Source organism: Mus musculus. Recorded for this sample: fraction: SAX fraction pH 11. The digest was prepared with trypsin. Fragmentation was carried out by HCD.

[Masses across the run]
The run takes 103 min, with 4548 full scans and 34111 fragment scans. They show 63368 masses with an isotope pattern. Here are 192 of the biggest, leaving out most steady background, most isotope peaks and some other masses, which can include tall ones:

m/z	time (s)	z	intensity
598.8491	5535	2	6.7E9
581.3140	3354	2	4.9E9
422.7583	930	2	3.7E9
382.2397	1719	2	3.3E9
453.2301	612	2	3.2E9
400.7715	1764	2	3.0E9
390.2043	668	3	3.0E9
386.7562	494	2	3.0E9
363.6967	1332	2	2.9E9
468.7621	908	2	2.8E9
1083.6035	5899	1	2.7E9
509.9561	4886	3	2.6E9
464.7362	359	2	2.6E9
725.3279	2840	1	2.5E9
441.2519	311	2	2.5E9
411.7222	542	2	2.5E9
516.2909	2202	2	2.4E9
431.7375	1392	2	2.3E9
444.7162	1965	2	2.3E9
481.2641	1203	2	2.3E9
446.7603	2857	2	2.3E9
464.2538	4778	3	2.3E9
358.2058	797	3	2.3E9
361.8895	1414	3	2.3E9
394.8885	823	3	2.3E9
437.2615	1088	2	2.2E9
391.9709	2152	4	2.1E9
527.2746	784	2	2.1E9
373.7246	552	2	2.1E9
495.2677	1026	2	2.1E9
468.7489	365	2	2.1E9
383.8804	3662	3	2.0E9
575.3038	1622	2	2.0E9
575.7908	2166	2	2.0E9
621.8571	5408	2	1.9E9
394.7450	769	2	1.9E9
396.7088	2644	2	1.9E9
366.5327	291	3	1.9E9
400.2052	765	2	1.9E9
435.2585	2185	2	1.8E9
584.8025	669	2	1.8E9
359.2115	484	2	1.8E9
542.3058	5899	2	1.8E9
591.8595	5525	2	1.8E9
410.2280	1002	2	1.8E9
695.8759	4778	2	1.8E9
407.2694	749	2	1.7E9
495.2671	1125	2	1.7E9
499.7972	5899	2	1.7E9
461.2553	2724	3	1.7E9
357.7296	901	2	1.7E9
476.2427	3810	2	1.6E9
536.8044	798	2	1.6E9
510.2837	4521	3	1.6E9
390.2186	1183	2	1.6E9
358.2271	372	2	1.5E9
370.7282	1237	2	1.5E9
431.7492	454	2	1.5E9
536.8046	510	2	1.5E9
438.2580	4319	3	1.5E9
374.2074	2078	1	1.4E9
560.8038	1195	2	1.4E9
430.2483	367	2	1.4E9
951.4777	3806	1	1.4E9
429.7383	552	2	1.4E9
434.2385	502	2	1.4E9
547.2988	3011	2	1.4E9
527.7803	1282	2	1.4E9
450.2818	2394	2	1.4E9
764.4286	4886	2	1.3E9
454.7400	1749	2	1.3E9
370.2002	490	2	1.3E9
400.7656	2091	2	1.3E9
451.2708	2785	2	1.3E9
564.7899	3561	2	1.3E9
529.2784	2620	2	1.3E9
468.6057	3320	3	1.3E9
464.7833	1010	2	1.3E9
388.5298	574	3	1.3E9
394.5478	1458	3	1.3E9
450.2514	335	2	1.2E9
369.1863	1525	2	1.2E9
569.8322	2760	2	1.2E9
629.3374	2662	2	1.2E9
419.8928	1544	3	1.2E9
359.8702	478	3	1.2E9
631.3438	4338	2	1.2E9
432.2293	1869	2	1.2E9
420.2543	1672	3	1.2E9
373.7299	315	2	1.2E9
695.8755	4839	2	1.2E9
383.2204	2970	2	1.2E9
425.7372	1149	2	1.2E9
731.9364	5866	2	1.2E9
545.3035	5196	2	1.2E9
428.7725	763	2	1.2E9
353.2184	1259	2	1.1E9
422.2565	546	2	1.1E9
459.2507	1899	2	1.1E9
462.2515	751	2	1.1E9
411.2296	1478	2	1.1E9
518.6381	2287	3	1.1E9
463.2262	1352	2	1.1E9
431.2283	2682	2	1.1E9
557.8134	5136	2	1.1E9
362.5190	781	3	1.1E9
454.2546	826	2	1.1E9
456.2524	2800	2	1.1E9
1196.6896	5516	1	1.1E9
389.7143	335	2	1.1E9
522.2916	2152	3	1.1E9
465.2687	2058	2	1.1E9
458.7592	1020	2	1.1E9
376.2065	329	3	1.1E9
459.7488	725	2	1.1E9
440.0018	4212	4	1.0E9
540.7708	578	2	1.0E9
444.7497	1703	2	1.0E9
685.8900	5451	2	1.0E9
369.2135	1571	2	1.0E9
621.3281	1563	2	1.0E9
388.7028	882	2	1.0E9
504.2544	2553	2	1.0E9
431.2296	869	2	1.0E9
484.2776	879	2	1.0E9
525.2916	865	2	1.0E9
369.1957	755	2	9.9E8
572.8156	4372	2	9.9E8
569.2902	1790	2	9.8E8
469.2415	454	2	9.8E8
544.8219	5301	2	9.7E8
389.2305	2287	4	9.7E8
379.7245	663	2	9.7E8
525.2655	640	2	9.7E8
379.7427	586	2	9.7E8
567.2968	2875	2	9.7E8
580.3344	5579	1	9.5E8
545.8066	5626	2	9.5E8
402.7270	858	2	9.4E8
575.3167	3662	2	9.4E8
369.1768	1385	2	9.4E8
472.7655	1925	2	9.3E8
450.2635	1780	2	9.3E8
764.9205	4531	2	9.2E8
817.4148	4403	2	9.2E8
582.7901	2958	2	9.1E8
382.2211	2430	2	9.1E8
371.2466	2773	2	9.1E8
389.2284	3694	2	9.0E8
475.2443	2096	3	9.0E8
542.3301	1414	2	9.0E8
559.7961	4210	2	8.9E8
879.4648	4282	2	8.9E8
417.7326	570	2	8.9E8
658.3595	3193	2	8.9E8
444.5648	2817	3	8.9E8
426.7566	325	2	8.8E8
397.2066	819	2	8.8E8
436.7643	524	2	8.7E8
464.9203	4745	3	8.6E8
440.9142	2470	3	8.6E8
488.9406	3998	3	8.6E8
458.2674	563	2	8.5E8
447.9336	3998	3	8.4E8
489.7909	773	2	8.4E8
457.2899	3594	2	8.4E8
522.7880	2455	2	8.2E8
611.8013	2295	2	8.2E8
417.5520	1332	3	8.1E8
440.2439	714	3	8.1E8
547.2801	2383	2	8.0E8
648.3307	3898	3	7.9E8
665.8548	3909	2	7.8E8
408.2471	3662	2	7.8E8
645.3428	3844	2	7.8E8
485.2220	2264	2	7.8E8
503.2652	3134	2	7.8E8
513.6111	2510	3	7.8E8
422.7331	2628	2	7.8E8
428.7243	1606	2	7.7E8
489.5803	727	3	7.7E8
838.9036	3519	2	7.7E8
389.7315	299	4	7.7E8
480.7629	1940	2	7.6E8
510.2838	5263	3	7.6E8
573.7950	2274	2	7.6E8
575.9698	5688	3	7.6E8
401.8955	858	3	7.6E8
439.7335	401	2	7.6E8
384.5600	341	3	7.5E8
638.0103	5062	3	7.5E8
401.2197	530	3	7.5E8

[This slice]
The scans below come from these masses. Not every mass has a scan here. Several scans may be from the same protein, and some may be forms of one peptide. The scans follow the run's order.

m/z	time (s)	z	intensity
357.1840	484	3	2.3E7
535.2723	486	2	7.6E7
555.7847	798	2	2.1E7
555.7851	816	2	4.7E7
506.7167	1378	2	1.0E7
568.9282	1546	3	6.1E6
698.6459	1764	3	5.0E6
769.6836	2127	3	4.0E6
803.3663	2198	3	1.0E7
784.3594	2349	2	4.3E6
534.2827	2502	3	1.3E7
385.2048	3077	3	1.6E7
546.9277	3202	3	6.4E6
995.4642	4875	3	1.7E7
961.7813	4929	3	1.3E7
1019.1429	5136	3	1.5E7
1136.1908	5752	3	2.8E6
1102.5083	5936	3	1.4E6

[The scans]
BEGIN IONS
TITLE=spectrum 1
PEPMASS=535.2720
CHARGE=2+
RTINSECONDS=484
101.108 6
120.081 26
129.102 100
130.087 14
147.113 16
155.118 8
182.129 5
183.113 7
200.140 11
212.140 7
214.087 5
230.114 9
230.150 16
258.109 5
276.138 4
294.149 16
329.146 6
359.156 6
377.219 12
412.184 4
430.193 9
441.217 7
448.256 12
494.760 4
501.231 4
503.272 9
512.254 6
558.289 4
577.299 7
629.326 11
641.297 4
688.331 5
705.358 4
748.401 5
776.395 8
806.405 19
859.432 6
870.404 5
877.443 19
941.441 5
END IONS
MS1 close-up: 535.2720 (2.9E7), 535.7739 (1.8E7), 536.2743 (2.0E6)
Proposed peptide: KATQEAFM(+15.99)K - very strong, 99%
Labelled peaks: {"147.113": "y1", "294.149": "y2", "441.217": "y3", "512.254": "y4", "641.297": "y5", "870.404": "y7", "941.441": "y8", "200.140": "b2", "558.289": "b5", "629.326": "b6", "776.395": "b7", "129.102": "y1-H2O", "130.087": "y1-NH3", "230.150": "y2-CH4SO", "276.138": "y2-H2O", "377.219": "y3-CH4SO", "448.256": "y4-CH4SO", "577.299": "y5-CH4SO", "705.358": "y6-CH4SO", "806.405": "y7-CH4SO", "877.443": "y8-CH4SO", "182.129": "b2-H2O", "183.113": "b2-NH3", "859.432": "b8-CH4SO", "101.108": "a1", "748.401": "a7", "503.272": "prec-CH4SO^2+", "329.146": "internal QEA", "359.156": "internal TQE", "430.193": "internal ATQE", "120.081": "imm F"}

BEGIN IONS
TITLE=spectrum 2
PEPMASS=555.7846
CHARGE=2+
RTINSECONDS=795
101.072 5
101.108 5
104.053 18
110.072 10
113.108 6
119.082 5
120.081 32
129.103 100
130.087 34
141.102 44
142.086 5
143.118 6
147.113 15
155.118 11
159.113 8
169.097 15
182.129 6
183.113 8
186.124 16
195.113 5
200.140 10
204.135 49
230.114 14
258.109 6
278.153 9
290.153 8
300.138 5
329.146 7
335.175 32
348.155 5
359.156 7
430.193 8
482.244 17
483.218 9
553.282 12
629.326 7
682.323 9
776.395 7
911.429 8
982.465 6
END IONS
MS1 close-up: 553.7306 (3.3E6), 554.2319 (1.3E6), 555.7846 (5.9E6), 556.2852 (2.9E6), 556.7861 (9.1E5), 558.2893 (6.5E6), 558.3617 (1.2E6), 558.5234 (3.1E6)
Compared with scan 1, this peptide measures about 41.03 Da heavier. Shared peaks include scan 1's b2, b6, b7 and y1. Moved by the same mass: that scan's y2 to 335.175, y3 to 482.244, y4 to 553.282, y5 to 682.323, y7 to 911.429.
Proposed peptide: KATQEAFM(+57.02)K - moderate, 65% / KATQEAFMK(+57.02) - very weak, 10%
Labelled peaks for the leading candidate: {"147.113": "y1", "335.175": "y2", "482.244": "y3", "553.282": "y4", "682.323": "y5", "911.429": "y7", "982.465": "y8", "200.140": "b2", "629.326": "b6", "776.395": "b7", "129.103": "y1-H2O", "130.087": "y1-NH3", "182.129": "b2-H2O", "183.113": "b2-NH3", "101.108": "a1", "329.146": "internal QEA", "348.155": "internal EAF", "359.156": "internal TQE", "430.193": "internal ATQE", "101.072": "imm Q", "104.053": "imm M", "120.081": "imm F"}

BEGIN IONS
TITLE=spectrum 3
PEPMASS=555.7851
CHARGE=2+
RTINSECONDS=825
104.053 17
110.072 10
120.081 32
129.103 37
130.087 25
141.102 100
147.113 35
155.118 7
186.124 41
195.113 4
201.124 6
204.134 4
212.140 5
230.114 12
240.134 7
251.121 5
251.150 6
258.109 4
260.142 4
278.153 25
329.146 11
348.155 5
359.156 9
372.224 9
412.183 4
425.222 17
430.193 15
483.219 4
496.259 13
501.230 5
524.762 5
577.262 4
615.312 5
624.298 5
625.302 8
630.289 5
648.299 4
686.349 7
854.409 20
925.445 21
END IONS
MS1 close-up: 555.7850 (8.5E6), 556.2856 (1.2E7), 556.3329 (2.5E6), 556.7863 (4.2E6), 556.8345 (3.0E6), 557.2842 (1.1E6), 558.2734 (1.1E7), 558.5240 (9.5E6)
Proposed peptide: (+57.02)-KATQEAFMK - moderate, 80% / K(+57.02)ATQEAFMK - very weak, 10%
Labelled peaks for the leading candidate: {"147.113": "y1", "278.153": "y2", "425.222": "y3", "496.259": "y4", "625.302": "y5", "854.409": "y7", "925.445": "y8", "186.124": "b1", "615.312": "b5", "686.349": "b6", "129.103": "y1-H2O", "130.087": "y1-NH3", "260.142": "y2-H2O", "240.134": "b2-NH3", "230.114": "internal TQ", "258.109": "internal QE", "329.146": "internal QEA", "348.155": "internal EAF", "359.156": "internal TQE", "430.193": "internal ATQE", "104.053": "imm M", "120.081": "imm F"}

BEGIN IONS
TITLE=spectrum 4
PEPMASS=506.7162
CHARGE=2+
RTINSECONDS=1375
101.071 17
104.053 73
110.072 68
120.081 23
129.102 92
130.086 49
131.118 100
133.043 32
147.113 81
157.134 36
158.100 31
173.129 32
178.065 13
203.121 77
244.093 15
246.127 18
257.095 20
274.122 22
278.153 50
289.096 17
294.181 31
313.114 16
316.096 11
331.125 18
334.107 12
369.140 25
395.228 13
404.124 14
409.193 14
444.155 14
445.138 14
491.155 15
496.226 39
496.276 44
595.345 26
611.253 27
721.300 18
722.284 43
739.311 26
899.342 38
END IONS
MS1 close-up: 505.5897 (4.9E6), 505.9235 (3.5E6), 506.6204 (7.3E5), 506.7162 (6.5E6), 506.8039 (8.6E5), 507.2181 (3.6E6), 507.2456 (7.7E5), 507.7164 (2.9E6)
Proposed peptide: LC(+57.02)QDSMMK - very strong, 99%
Labelled peaks: {"147.113": "y1", "278.153": "y2", "409.193": "y3", "496.226": "y4", "611.253": "y5", "739.311": "y6", "899.342": "y7", "274.122": "b2", "129.102": "y1-H2O", "130.086": "y1-NH3", "721.300": "y6-H2O", "722.284": "y6-NH3", "246.127": "a2", "313.114": "internal QDS-H2O", "316.096": "internal DSM-H2O", "331.125": "internal QDS", "334.107": "internal DSM", "404.124": "internal C(+57.02)QD", "491.155": "internal C(+57.02)QDS", "101.071": "imm Q", "104.053": "imm M", "133.043": "imm C(cam)"}

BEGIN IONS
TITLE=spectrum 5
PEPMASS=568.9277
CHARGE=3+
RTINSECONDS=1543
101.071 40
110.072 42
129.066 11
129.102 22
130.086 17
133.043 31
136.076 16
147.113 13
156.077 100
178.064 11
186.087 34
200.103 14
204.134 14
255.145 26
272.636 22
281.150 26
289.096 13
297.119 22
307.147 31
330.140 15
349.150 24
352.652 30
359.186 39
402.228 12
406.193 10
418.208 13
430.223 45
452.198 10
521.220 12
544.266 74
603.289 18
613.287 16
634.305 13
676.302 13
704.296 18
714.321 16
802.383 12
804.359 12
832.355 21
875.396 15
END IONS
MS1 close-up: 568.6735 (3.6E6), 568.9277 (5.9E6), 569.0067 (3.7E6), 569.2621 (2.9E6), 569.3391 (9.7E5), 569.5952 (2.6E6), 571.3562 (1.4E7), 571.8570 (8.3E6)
Proposed peptide: RAMANC(+57.02)QAAQGQYVH - very strong, 99%
Labelled peaks: {"156.077": "y1", "255.145": "y2", "418.208": "y3", "603.289": "y5", "802.383": "y7", "359.186": "b3", "430.223": "b4", "544.266": "b5", "272.636": "b5^2+", "704.296": "b6", "352.652": "b6^2+", "832.355": "b7", "452.198": "b8^2+", "714.321": "y6-NH3", "402.228": "a4", "676.302": "a6", "804.359": "a7", "186.087": "internal AN", "200.103": "internal QA", "289.096": "internal C(+57.02)Q", "349.150": "internal GQY", "101.071": "imm Q", "110.072": "imm H", "133.043": "imm C(cam)", "136.076": "imm Y"}

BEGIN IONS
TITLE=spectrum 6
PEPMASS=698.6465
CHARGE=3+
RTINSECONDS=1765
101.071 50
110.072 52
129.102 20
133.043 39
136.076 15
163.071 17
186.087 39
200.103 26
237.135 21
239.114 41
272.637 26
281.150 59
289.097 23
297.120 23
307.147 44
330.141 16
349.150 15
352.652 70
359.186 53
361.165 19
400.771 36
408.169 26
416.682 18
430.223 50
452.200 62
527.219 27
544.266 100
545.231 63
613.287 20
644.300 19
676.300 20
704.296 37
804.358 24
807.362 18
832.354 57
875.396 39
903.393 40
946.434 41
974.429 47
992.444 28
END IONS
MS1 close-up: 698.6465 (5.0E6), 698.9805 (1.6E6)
Compared with scan 5, this peptide measures about 389.16 Da heavier. Recurring here: that scan's b3, b4, b5, b5^2+, b6, b6^2+, b7 and b8^2+. Moved by the same mass: that scan's y1 to 545.231 (y6 here), y2 to 644.300 (y7 here), y3 to 807.362 (y8 here), y5 to 992.444 (y10 here).
Proposed peptide: RAMANC(+57.02)QAAQGQYVHTGSSG - very strong, 99%
Labelled peaks: {"163.071": "y2", "408.169": "y5", "545.231": "y6", "644.300": "y7", "807.362": "y8", "992.444": "y10", "359.186": "b3", "430.223": "b4", "544.266": "b5", "272.637": "b5^2+", "704.296": "b6", "352.652": "b6^2+", "832.354": "b7", "416.682": "b7^2+", "903.393": "b8", "452.200": "b8^2+", "974.429": "b9", "527.219": "y6-H2O", "676.300": "a6", "804.358": "a7", "875.396": "a8", "946.434": "a9", "186.087": "internal AN", "200.103": "internal QA", "237.135": "internal VH", "239.114": "internal HT", "289.097": "internal C(+57.02)Q", "349.150": "internal GQY", "101.071": "imm Q", "110.072": "imm H", "133.043": "imm C(cam)", "136.076": "imm Y"}

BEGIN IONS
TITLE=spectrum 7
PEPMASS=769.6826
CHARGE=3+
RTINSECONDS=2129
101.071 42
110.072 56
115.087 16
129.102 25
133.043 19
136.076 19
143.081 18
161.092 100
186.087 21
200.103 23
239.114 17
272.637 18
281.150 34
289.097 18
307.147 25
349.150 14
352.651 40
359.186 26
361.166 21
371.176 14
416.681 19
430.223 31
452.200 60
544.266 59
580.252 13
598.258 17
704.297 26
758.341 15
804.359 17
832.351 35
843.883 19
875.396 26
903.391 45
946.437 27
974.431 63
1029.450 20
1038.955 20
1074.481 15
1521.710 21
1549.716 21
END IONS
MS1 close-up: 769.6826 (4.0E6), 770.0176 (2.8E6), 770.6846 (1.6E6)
Relative to scan 6, the neutral mass is about 213.11 Da heavier. Shared peaks include that scan's b5^2+, b6, b6^2+, b7, b7^2+, b8, b8^2+ and b9. Shifted by that mass: that scan's y6 to 758.341 (y9 here).
Proposed peptide: RAMANC(+57.02)QAAQGQYVHTGSSGAAA - very strong, 99%
Labelled peaks: {"161.092": "y2", "758.341": "y9", "359.186": "b3", "430.223": "b4", "544.266": "b5", "272.637": "b5^2+", "704.297": "b6", "352.651": "b6^2+", "832.351": "b7", "416.681": "b7^2+", "903.391": "b8", "452.200": "b8^2+", "974.431": "b9", "843.883": "b15^2+", "143.081": "y2-H2O", "1029.450": "b20-H2O^2+", "804.359": "a7", "875.396": "a8", "946.437": "a9", "186.087": "internal AN", "200.103": "internal QA", "239.114": "internal HT", "289.097": "internal C(+57.02)Q", "349.150": "internal GQY", "101.071": "imm Q", "110.072": "imm H", "133.043": "imm C(cam)", "136.076": "imm Y"}

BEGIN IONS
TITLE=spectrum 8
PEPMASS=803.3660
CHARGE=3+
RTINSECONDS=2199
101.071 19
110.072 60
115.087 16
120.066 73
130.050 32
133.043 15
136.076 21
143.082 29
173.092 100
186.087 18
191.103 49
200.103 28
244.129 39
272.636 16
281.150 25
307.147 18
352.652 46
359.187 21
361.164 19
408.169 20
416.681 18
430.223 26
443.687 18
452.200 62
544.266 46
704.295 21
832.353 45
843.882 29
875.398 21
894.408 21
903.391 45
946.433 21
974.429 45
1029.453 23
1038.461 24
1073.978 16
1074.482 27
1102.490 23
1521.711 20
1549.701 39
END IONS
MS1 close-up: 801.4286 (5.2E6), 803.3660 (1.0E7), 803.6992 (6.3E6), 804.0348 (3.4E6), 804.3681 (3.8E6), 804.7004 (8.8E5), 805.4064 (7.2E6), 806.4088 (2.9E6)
Compared with scan 7, this peptide measures about 101.05 Da heavier. Shared peaks include that scan's b6, b6^2+, b7, b7^2+, b8, b8^2+, b9 and b15^2+.
Proposed peptide: RAMANC(+57.02)QAAQGQYVHTGSSGAAAT - very strong, 99%
Labelled peaks: {"120.066": "y1", "191.103": "y2", "359.187": "b3", "430.223": "b4", "544.266": "b5", "272.636": "b5^2+", "704.295": "b6", "352.652": "b6^2+", "832.353": "b7", "416.681": "b7^2+", "903.391": "b8", "452.200": "b8^2+", "974.429": "b9", "1102.490": "b10", "1549.701": "b14", "843.882": "b15^2+", "894.408": "b16^2+", "1038.461": "b20^2+", "1073.978": "b21^2+", "173.092": "y2-H2O", "244.129": "y3-H2O", "408.169": "b7-NH3^2+", "443.687": "b8-NH3^2+", "1029.453": "b20-H2O^2+", "875.398": "a8", "946.433": "a9", "1521.711": "a14", "115.087": "internal AA-CO", "143.082": "internal AA", "186.087": "internal AN", "200.103": "internal QA", "101.071": "imm Q", "110.072": "imm H", "133.043": "imm C(cam)", "136.076": "imm Y", "1074.482": "b21^2+ iso1"}

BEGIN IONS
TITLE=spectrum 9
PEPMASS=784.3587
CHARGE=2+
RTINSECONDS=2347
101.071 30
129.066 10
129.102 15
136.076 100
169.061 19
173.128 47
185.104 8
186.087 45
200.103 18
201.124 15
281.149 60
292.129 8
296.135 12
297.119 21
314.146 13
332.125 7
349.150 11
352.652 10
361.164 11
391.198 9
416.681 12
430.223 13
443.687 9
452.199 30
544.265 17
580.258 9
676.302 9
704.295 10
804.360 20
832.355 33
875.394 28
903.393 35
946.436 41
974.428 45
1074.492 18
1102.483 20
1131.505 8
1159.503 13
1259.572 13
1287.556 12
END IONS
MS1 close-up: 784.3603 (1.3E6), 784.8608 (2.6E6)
Compared with scan 5, the neutral mass is about 137.06 Da lighter. The peaks in common include that scan's b4, b5, b6, b7 and b8^2+. Shifted by that mass: scan 5's y3 to 281.149 (y2 here).
Proposed peptide: RAMANC(+57.02)QAAQGQYV - very strong, 99%
Labelled peaks: {"281.149": "y2", "430.223": "b4", "544.265": "b5", "704.295": "b6", "832.355": "b7", "416.681": "b7^2+", "903.393": "b8", "452.199": "b8^2+", "974.428": "b9", "1102.483": "b10", "1159.503": "b11", "580.258": "b11^2+", "1287.556": "b12", "391.198": "y3-H2O", "443.687": "b8-NH3^2+", "676.302": "a6", "804.360": "a7", "875.394": "a8", "946.436": "a9", "1074.492": "a10", "1131.505": "a11", "1259.572": "a12", "186.087": "internal AN", "200.103": "internal QA", "292.129": "internal QY", "314.146": "internal QGQ", "349.150": "internal GQY", "101.071": "imm Q", "136.076": "imm Y"}

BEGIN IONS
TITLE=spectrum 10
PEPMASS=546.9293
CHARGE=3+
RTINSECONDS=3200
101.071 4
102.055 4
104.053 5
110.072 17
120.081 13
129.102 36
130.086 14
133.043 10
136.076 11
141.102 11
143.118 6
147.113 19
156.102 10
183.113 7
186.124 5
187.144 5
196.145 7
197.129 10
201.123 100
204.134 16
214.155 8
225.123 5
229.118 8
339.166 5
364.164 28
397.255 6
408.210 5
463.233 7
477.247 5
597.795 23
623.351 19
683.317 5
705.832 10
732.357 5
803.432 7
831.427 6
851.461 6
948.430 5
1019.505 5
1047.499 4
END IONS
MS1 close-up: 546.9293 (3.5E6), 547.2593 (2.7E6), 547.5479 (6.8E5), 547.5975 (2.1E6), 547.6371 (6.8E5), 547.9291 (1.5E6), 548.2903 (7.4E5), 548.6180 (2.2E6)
Proposed peptide: DITDHRAFGYVC(+57.02)GK - very strong, 99%
Labelled peaks: {"147.113": "y1", "204.134": "y2", "364.164": "y3", "463.233": "y4", "683.317": "y6", "597.795": "y10^2+", "705.832": "y12^2+", "229.118": "b2", "129.102": "y1-H2O", "130.086": "y1-NH3", "186.124": "y2-H2O", "201.123": "a2", "110.072": "imm H", "120.081": "imm F", "133.043": "imm C(cam)", "136.076": "imm Y"}

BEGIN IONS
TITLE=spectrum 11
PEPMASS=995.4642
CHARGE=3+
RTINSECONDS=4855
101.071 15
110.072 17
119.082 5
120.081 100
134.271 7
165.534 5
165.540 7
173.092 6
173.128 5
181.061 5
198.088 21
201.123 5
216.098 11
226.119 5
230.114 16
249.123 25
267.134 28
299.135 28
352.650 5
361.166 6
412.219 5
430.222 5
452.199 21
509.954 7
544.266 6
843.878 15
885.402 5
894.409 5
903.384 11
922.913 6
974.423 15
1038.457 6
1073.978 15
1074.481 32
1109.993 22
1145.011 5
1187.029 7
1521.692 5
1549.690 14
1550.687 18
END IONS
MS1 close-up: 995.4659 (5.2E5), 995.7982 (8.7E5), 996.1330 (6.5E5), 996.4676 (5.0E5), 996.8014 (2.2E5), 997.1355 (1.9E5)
Compared with scan 8, the neutral mass is about 576.29 Da heavier. Recurring here: that scan's b8, b8^2+, b9, b14, b15^2+, b16^2+, b20^2+ and b21^2+.
Proposed peptide: RAMANC(+57.02)QAAQGQYVHTGSSGAAATQSLFT - strong, 90%
Labelled peaks: {"267.134": "y2", "430.222": "b4", "544.266": "b5", "352.650": "b6^2+", "903.384": "b8", "452.199": "b8^2+", "974.423": "b9", "1549.690": "b14", "843.878": "b15^2+", "894.409": "b16^2+", "922.913": "b17^2+", "1038.457": "b20^2+", "1073.978": "b21^2+", "1145.011": "b23^2+", "249.123": "y2-H2O", "885.402": "b16-H2O^2+", "1187.029": "b24-NH3^2+", "1521.692": "a14", "173.092": "internal AT", "173.128": "internal SL-CO", "198.088": "internal QS-H2O", "201.123": "internal SL", "216.098": "internal QS", "230.114": "internal TQ", "101.071": "imm Q", "110.072": "imm H", "120.081": "imm F", "1074.481": "b21^2+ iso1", "1550.687": "b14 iso1"}

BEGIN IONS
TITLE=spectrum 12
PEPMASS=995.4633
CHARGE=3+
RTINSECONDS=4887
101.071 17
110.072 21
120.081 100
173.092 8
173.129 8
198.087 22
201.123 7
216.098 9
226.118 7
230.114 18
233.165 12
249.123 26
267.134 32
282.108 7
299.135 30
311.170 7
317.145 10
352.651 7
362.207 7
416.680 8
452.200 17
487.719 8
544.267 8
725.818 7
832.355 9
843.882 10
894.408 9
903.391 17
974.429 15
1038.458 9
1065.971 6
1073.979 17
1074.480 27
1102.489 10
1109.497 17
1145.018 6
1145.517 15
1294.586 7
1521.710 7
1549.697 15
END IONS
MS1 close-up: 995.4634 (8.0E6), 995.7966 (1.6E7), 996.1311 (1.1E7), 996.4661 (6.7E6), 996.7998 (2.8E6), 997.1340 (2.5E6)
The same precursor as scan 11. Recurring here: scan 11's b9, b14, b15^2+, b16^2+, b20^2+, b21^2+, b23^2+ and y2.
Proposed peptide: RAMANC(+57.02)QAAQGQYVHTGSSGAAATQSLFT - very strong, 99%
Labelled peaks: {"267.134": "y2", "544.267": "b5", "352.651": "b6^2+", "832.355": "b7", "416.680": "b7^2+", "903.391": "b8", "452.200": "b8^2+", "974.429": "b9", "487.719": "b9^2+", "1102.489": "b10", "725.818": "b13^2+", "1549.697": "b14", "843.882": "b15^2+", "894.408": "b16^2+", "1038.458": "b20^2+", "1073.979": "b21^2+", "1109.497": "b22^2+", "1145.018": "b23^2+", "249.123": "y2-H2O", "362.207": "y3-H2O", "1521.710": "a14", "173.092": "internal AT", "173.129": "internal SL-CO", "198.087": "internal QS-H2O", "201.123": "internal SL", "216.098": "internal QS", "230.114": "internal TQ", "299.135": "internal TQS-H2O", "317.145": "internal TQS", "101.071": "imm Q", "110.072": "imm H", "120.081": "imm F", "1074.480": "b21^2+ iso1", "1145.517": "b23^2+ iso1"}

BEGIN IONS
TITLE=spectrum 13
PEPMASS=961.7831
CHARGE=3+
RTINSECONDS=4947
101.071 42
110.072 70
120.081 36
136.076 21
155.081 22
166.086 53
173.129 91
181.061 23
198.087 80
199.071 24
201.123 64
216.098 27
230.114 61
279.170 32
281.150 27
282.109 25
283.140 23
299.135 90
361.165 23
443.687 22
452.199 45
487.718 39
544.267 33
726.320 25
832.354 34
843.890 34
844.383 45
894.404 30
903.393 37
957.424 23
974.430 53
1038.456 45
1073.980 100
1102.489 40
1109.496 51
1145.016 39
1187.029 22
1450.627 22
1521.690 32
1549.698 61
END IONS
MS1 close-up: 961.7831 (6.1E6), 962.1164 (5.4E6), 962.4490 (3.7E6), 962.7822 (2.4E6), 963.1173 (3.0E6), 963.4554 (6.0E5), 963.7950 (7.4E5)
Against scan 12, the neutral mass is about 101.04 Da lighter. The peaks in common include that scan's b10, b14, b15^2+, b16^2+, b20^2+, b21^2+, b22^2+ and b23^2+.
Proposed peptide: RAMANC(+57.02)QAAQGQYVHTGSSGAAATQSLF - very strong, 99%
Labelled peaks: {"166.086": "y1", "279.170": "y2", "544.267": "b5", "832.354": "b7", "903.393": "b8", "452.199": "b8^2+", "974.430": "b9", "487.718": "b9^2+", "1102.489": "b10", "1450.627": "b13", "1549.698": "b14", "843.890": "b15^2+", "894.404": "b16^2+", "1038.456": "b20^2+", "1073.980": "b21^2+", "1109.496": "b22^2+", "1145.016": "b23^2+", "443.687": "b8-NH3^2+", "957.424": "b18-H2O^2+", "1187.029": "b24-NH3^2+", "173.129": "internal SL-CO", "198.087": "internal QS-H2O", "201.123": "internal SL", "216.098": "internal QS", "230.114": "internal TQ", "101.071": "imm Q", "110.072": "imm H", "120.081": "imm F", "136.076": "imm Y"}

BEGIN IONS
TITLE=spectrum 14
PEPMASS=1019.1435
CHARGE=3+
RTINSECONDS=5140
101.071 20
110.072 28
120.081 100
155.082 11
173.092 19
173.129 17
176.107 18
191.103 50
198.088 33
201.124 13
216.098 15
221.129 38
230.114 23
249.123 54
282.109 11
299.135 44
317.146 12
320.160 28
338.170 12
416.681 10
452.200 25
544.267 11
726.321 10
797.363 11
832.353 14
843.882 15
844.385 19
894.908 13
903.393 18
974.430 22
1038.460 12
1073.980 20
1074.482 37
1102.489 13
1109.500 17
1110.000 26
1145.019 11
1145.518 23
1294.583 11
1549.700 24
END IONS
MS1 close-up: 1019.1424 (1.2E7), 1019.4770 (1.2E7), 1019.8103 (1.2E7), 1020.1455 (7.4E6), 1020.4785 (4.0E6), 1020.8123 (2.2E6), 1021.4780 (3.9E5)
Relative to scan 11, this peptide measures about 71.04 Da heavier. The peaks in common include that scan's b8, b8^2+, b9, b14, b15^2+, b20^2+, b21^2+ and b23^2+. Shifted by that mass: scan 11's y2 to 338.170 (y3 here).
Proposed peptide: RAMANC(+57.02)QAAQGQYVHTGSSGAAATQSLFTA - strong, 90%
Labelled peaks: {"191.103": "y2", "338.170": "y3", "544.267": "b5", "832.353": "b7", "416.681": "b7^2+", "903.393": "b8", "452.200": "b8^2+", "974.430": "b9", "1102.489": "b10", "1549.700": "b14", "843.882": "b15^2+", "1038.460": "b20^2+", "1073.980": "b21^2+", "1109.500": "b22^2+", "1145.019": "b23^2+", "173.092": "y2-H2O", "320.160": "y3-H2O", "1294.583": "b26-NH3^2+", "173.129": "internal SL-CO", "198.088": "internal QS-H2O", "201.124": "internal SL", "216.098": "internal QS", "221.129": "internal FT-CO", "230.114": "internal TQ", "249.123": "internal FT", "299.135": "internal TQS-H2O", "317.146": "internal TQS", "101.071": "imm Q", "110.072": "imm H", "120.081": "imm F", "844.385": "b15^2+ iso1", "1074.482": "b21^2+ iso1", "1110.000": "b22^2+ iso1", "1145.518": "b23^2+ iso1"}

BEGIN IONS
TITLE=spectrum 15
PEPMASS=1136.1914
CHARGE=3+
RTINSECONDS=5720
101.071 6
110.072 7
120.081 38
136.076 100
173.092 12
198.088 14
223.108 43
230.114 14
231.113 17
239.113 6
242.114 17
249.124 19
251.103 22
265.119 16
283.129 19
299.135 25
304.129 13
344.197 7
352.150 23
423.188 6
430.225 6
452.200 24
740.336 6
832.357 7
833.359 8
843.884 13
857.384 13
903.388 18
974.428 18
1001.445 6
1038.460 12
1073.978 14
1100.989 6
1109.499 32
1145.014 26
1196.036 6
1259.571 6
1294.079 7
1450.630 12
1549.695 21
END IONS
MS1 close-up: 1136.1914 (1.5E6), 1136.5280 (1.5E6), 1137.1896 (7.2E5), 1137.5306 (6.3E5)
Against scan 14, this peptide measures about 351.14 Da heavier. The peaks in common include that scan's b8^2+, b9, b14, b15^2+, b20^2+, b21^2+, b22^2+ and b23^2+.
Proposed peptide: RAMANC(+57.02)QAAQGQYVHTGSSGAAATQSLFTASYT - strong, 90%
Labelled peaks: {"283.129": "y2", "430.225": "b4", "832.357": "b7", "903.388": "b8", "452.200": "b8^2+", "974.428": "b9", "1450.630": "b13", "1549.695": "b14", "843.884": "b15^2+", "1038.460": "b20^2+", "1073.978": "b21^2+", "1109.499": "b22^2+", "1145.014": "b23^2+", "1259.571": "b25^2+", "265.119": "y2-H2O", "352.150": "y3-H2O", "423.188": "y4-H2O", "1001.445": "b19-NH3^2+", "1100.989": "b22-NH3^2+", "1294.079": "b26-H2O^2+", "173.092": "internal AT", "223.108": "internal SY-CO", "230.114": "internal TQ", "231.113": "internal FT-H2O", "239.113": "internal HT", "249.124": "internal FT", "251.103": "internal SY", "101.071": "imm Q", "110.072": "imm H", "120.081": "imm F", "136.076": "imm Y", "833.359": "b7 iso1"}

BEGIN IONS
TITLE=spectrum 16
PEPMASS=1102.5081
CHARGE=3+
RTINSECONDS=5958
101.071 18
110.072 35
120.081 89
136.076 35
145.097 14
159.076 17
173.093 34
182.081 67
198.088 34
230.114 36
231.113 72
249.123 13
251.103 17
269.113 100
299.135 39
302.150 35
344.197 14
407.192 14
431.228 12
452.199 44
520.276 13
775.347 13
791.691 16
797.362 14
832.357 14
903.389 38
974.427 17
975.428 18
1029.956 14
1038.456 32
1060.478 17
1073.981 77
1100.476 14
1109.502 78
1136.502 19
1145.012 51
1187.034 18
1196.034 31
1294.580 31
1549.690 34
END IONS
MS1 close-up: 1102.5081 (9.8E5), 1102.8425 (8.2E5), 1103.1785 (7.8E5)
Compared with scan 15, this peptide measures about 101.05 Da lighter. The peaks in common include that scan's b8, b8^2+, b9, b14, b20^2+, b21^2+, b22^2+ and b23^2+. Moved by the same mass: that scan's y2 to 182.081 (y1 here).
Proposed peptide: RAMANC(+57.02)QAAQGQYVHTGSSGAAATQSLFTASY - strong, 90%
Labelled peaks: {"182.081": "y1", "269.113": "y2", "832.357": "b7", "903.389": "b8", "452.199": "b8^2+", "974.427": "b9", "1549.690": "b14", "775.347": "b14^2+", "1038.456": "b20^2+", "1073.981": "b21^2+", "1109.502": "b22^2+", "1145.012": "b23^2+", "251.103": "y2-H2O", "1029.956": "b20-NH3^2+", "1100.476": "b22-H2O^2+", "1136.502": "b23-NH3^2+", "1187.034": "b24-NH3^2+", "1294.580": "b26-NH3^2+", "145.097": "internal AT-CO", "159.076": "internal TG", "173.093": "internal AT", "230.114": "internal TQ", "231.113": "internal FT-H2O", "249.123": "internal FT", "407.192": "internal FTAS", "101.071": "imm Q", "110.072": "imm H", "120.081": "imm F", "136.076": "imm Y", "975.428": "b9 iso1"}

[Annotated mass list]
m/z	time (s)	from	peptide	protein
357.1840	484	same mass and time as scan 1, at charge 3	KATQEAFM(+15.99)K	Aldob
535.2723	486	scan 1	KATQEAFM(+15.99)K	Aldob
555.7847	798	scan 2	KATQEAFM(+57.02)K (uncertain)	Aldob, if the peptide is right
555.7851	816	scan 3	(+57.02)-KATQEAFMK (site uncertain)	Aldob
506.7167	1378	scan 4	LC(+57.02)QDSMMK	Dab1 (or a close relative)
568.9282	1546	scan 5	RAMANC(+57.02)QAAQGQYVH	Aldob
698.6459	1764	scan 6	RAMANC(+57.02)QAAQGQYVHTGSSG	Aldob
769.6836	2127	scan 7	RAMANC(+57.02)QAAQGQYVHTGSSGAAA	Aldob
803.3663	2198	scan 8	RAMANC(+57.02)QAAQGQYVHTGSSGAAAT	Aldob
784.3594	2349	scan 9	RAMANC(+57.02)QAAQGQYV	Aldob
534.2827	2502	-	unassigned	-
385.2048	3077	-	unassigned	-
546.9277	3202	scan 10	DITDHRAFGYVC(+57.02)GK	Dab1 (or a close relative)
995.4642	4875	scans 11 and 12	RAMANC(+57.02)QAAQGQYVHTGSSGAAATQSLFT	Aldob
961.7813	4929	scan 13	RAMANC(+57.02)QAAQGQYVHTGSSGAAATQSLF	Aldob
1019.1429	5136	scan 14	RAMANC(+57.02)QAAQGQYVHTGSSGAAATQSLFTA	Aldob
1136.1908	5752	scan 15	RAMANC(+57.02)QAAQGQYVHTGSSGAAATQSLFTASYT	Aldob
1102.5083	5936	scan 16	RAMANC(+57.02)QAAQGQYVHTGSSGAAATQSLFTASY	Aldob

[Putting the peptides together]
- Scans 1, 3, 5, 6, 7, 8, 9, 11, 12, 13, 14, 15 and 16: 11 peptides of Fructose-bisphosphate aldolase B (Aldob, Q91Y97). These scans cover residues 322-363 of its 364 residues. Scan 2 may belong here too.
- Scans 4 and 10: 2 peptides of Isoform DAB553 of Disabled homolog 1 (Dab1, P97318-8). These scans cover residues 60-67 and 119-132 of its 553 residues. Each could also come from a close relative.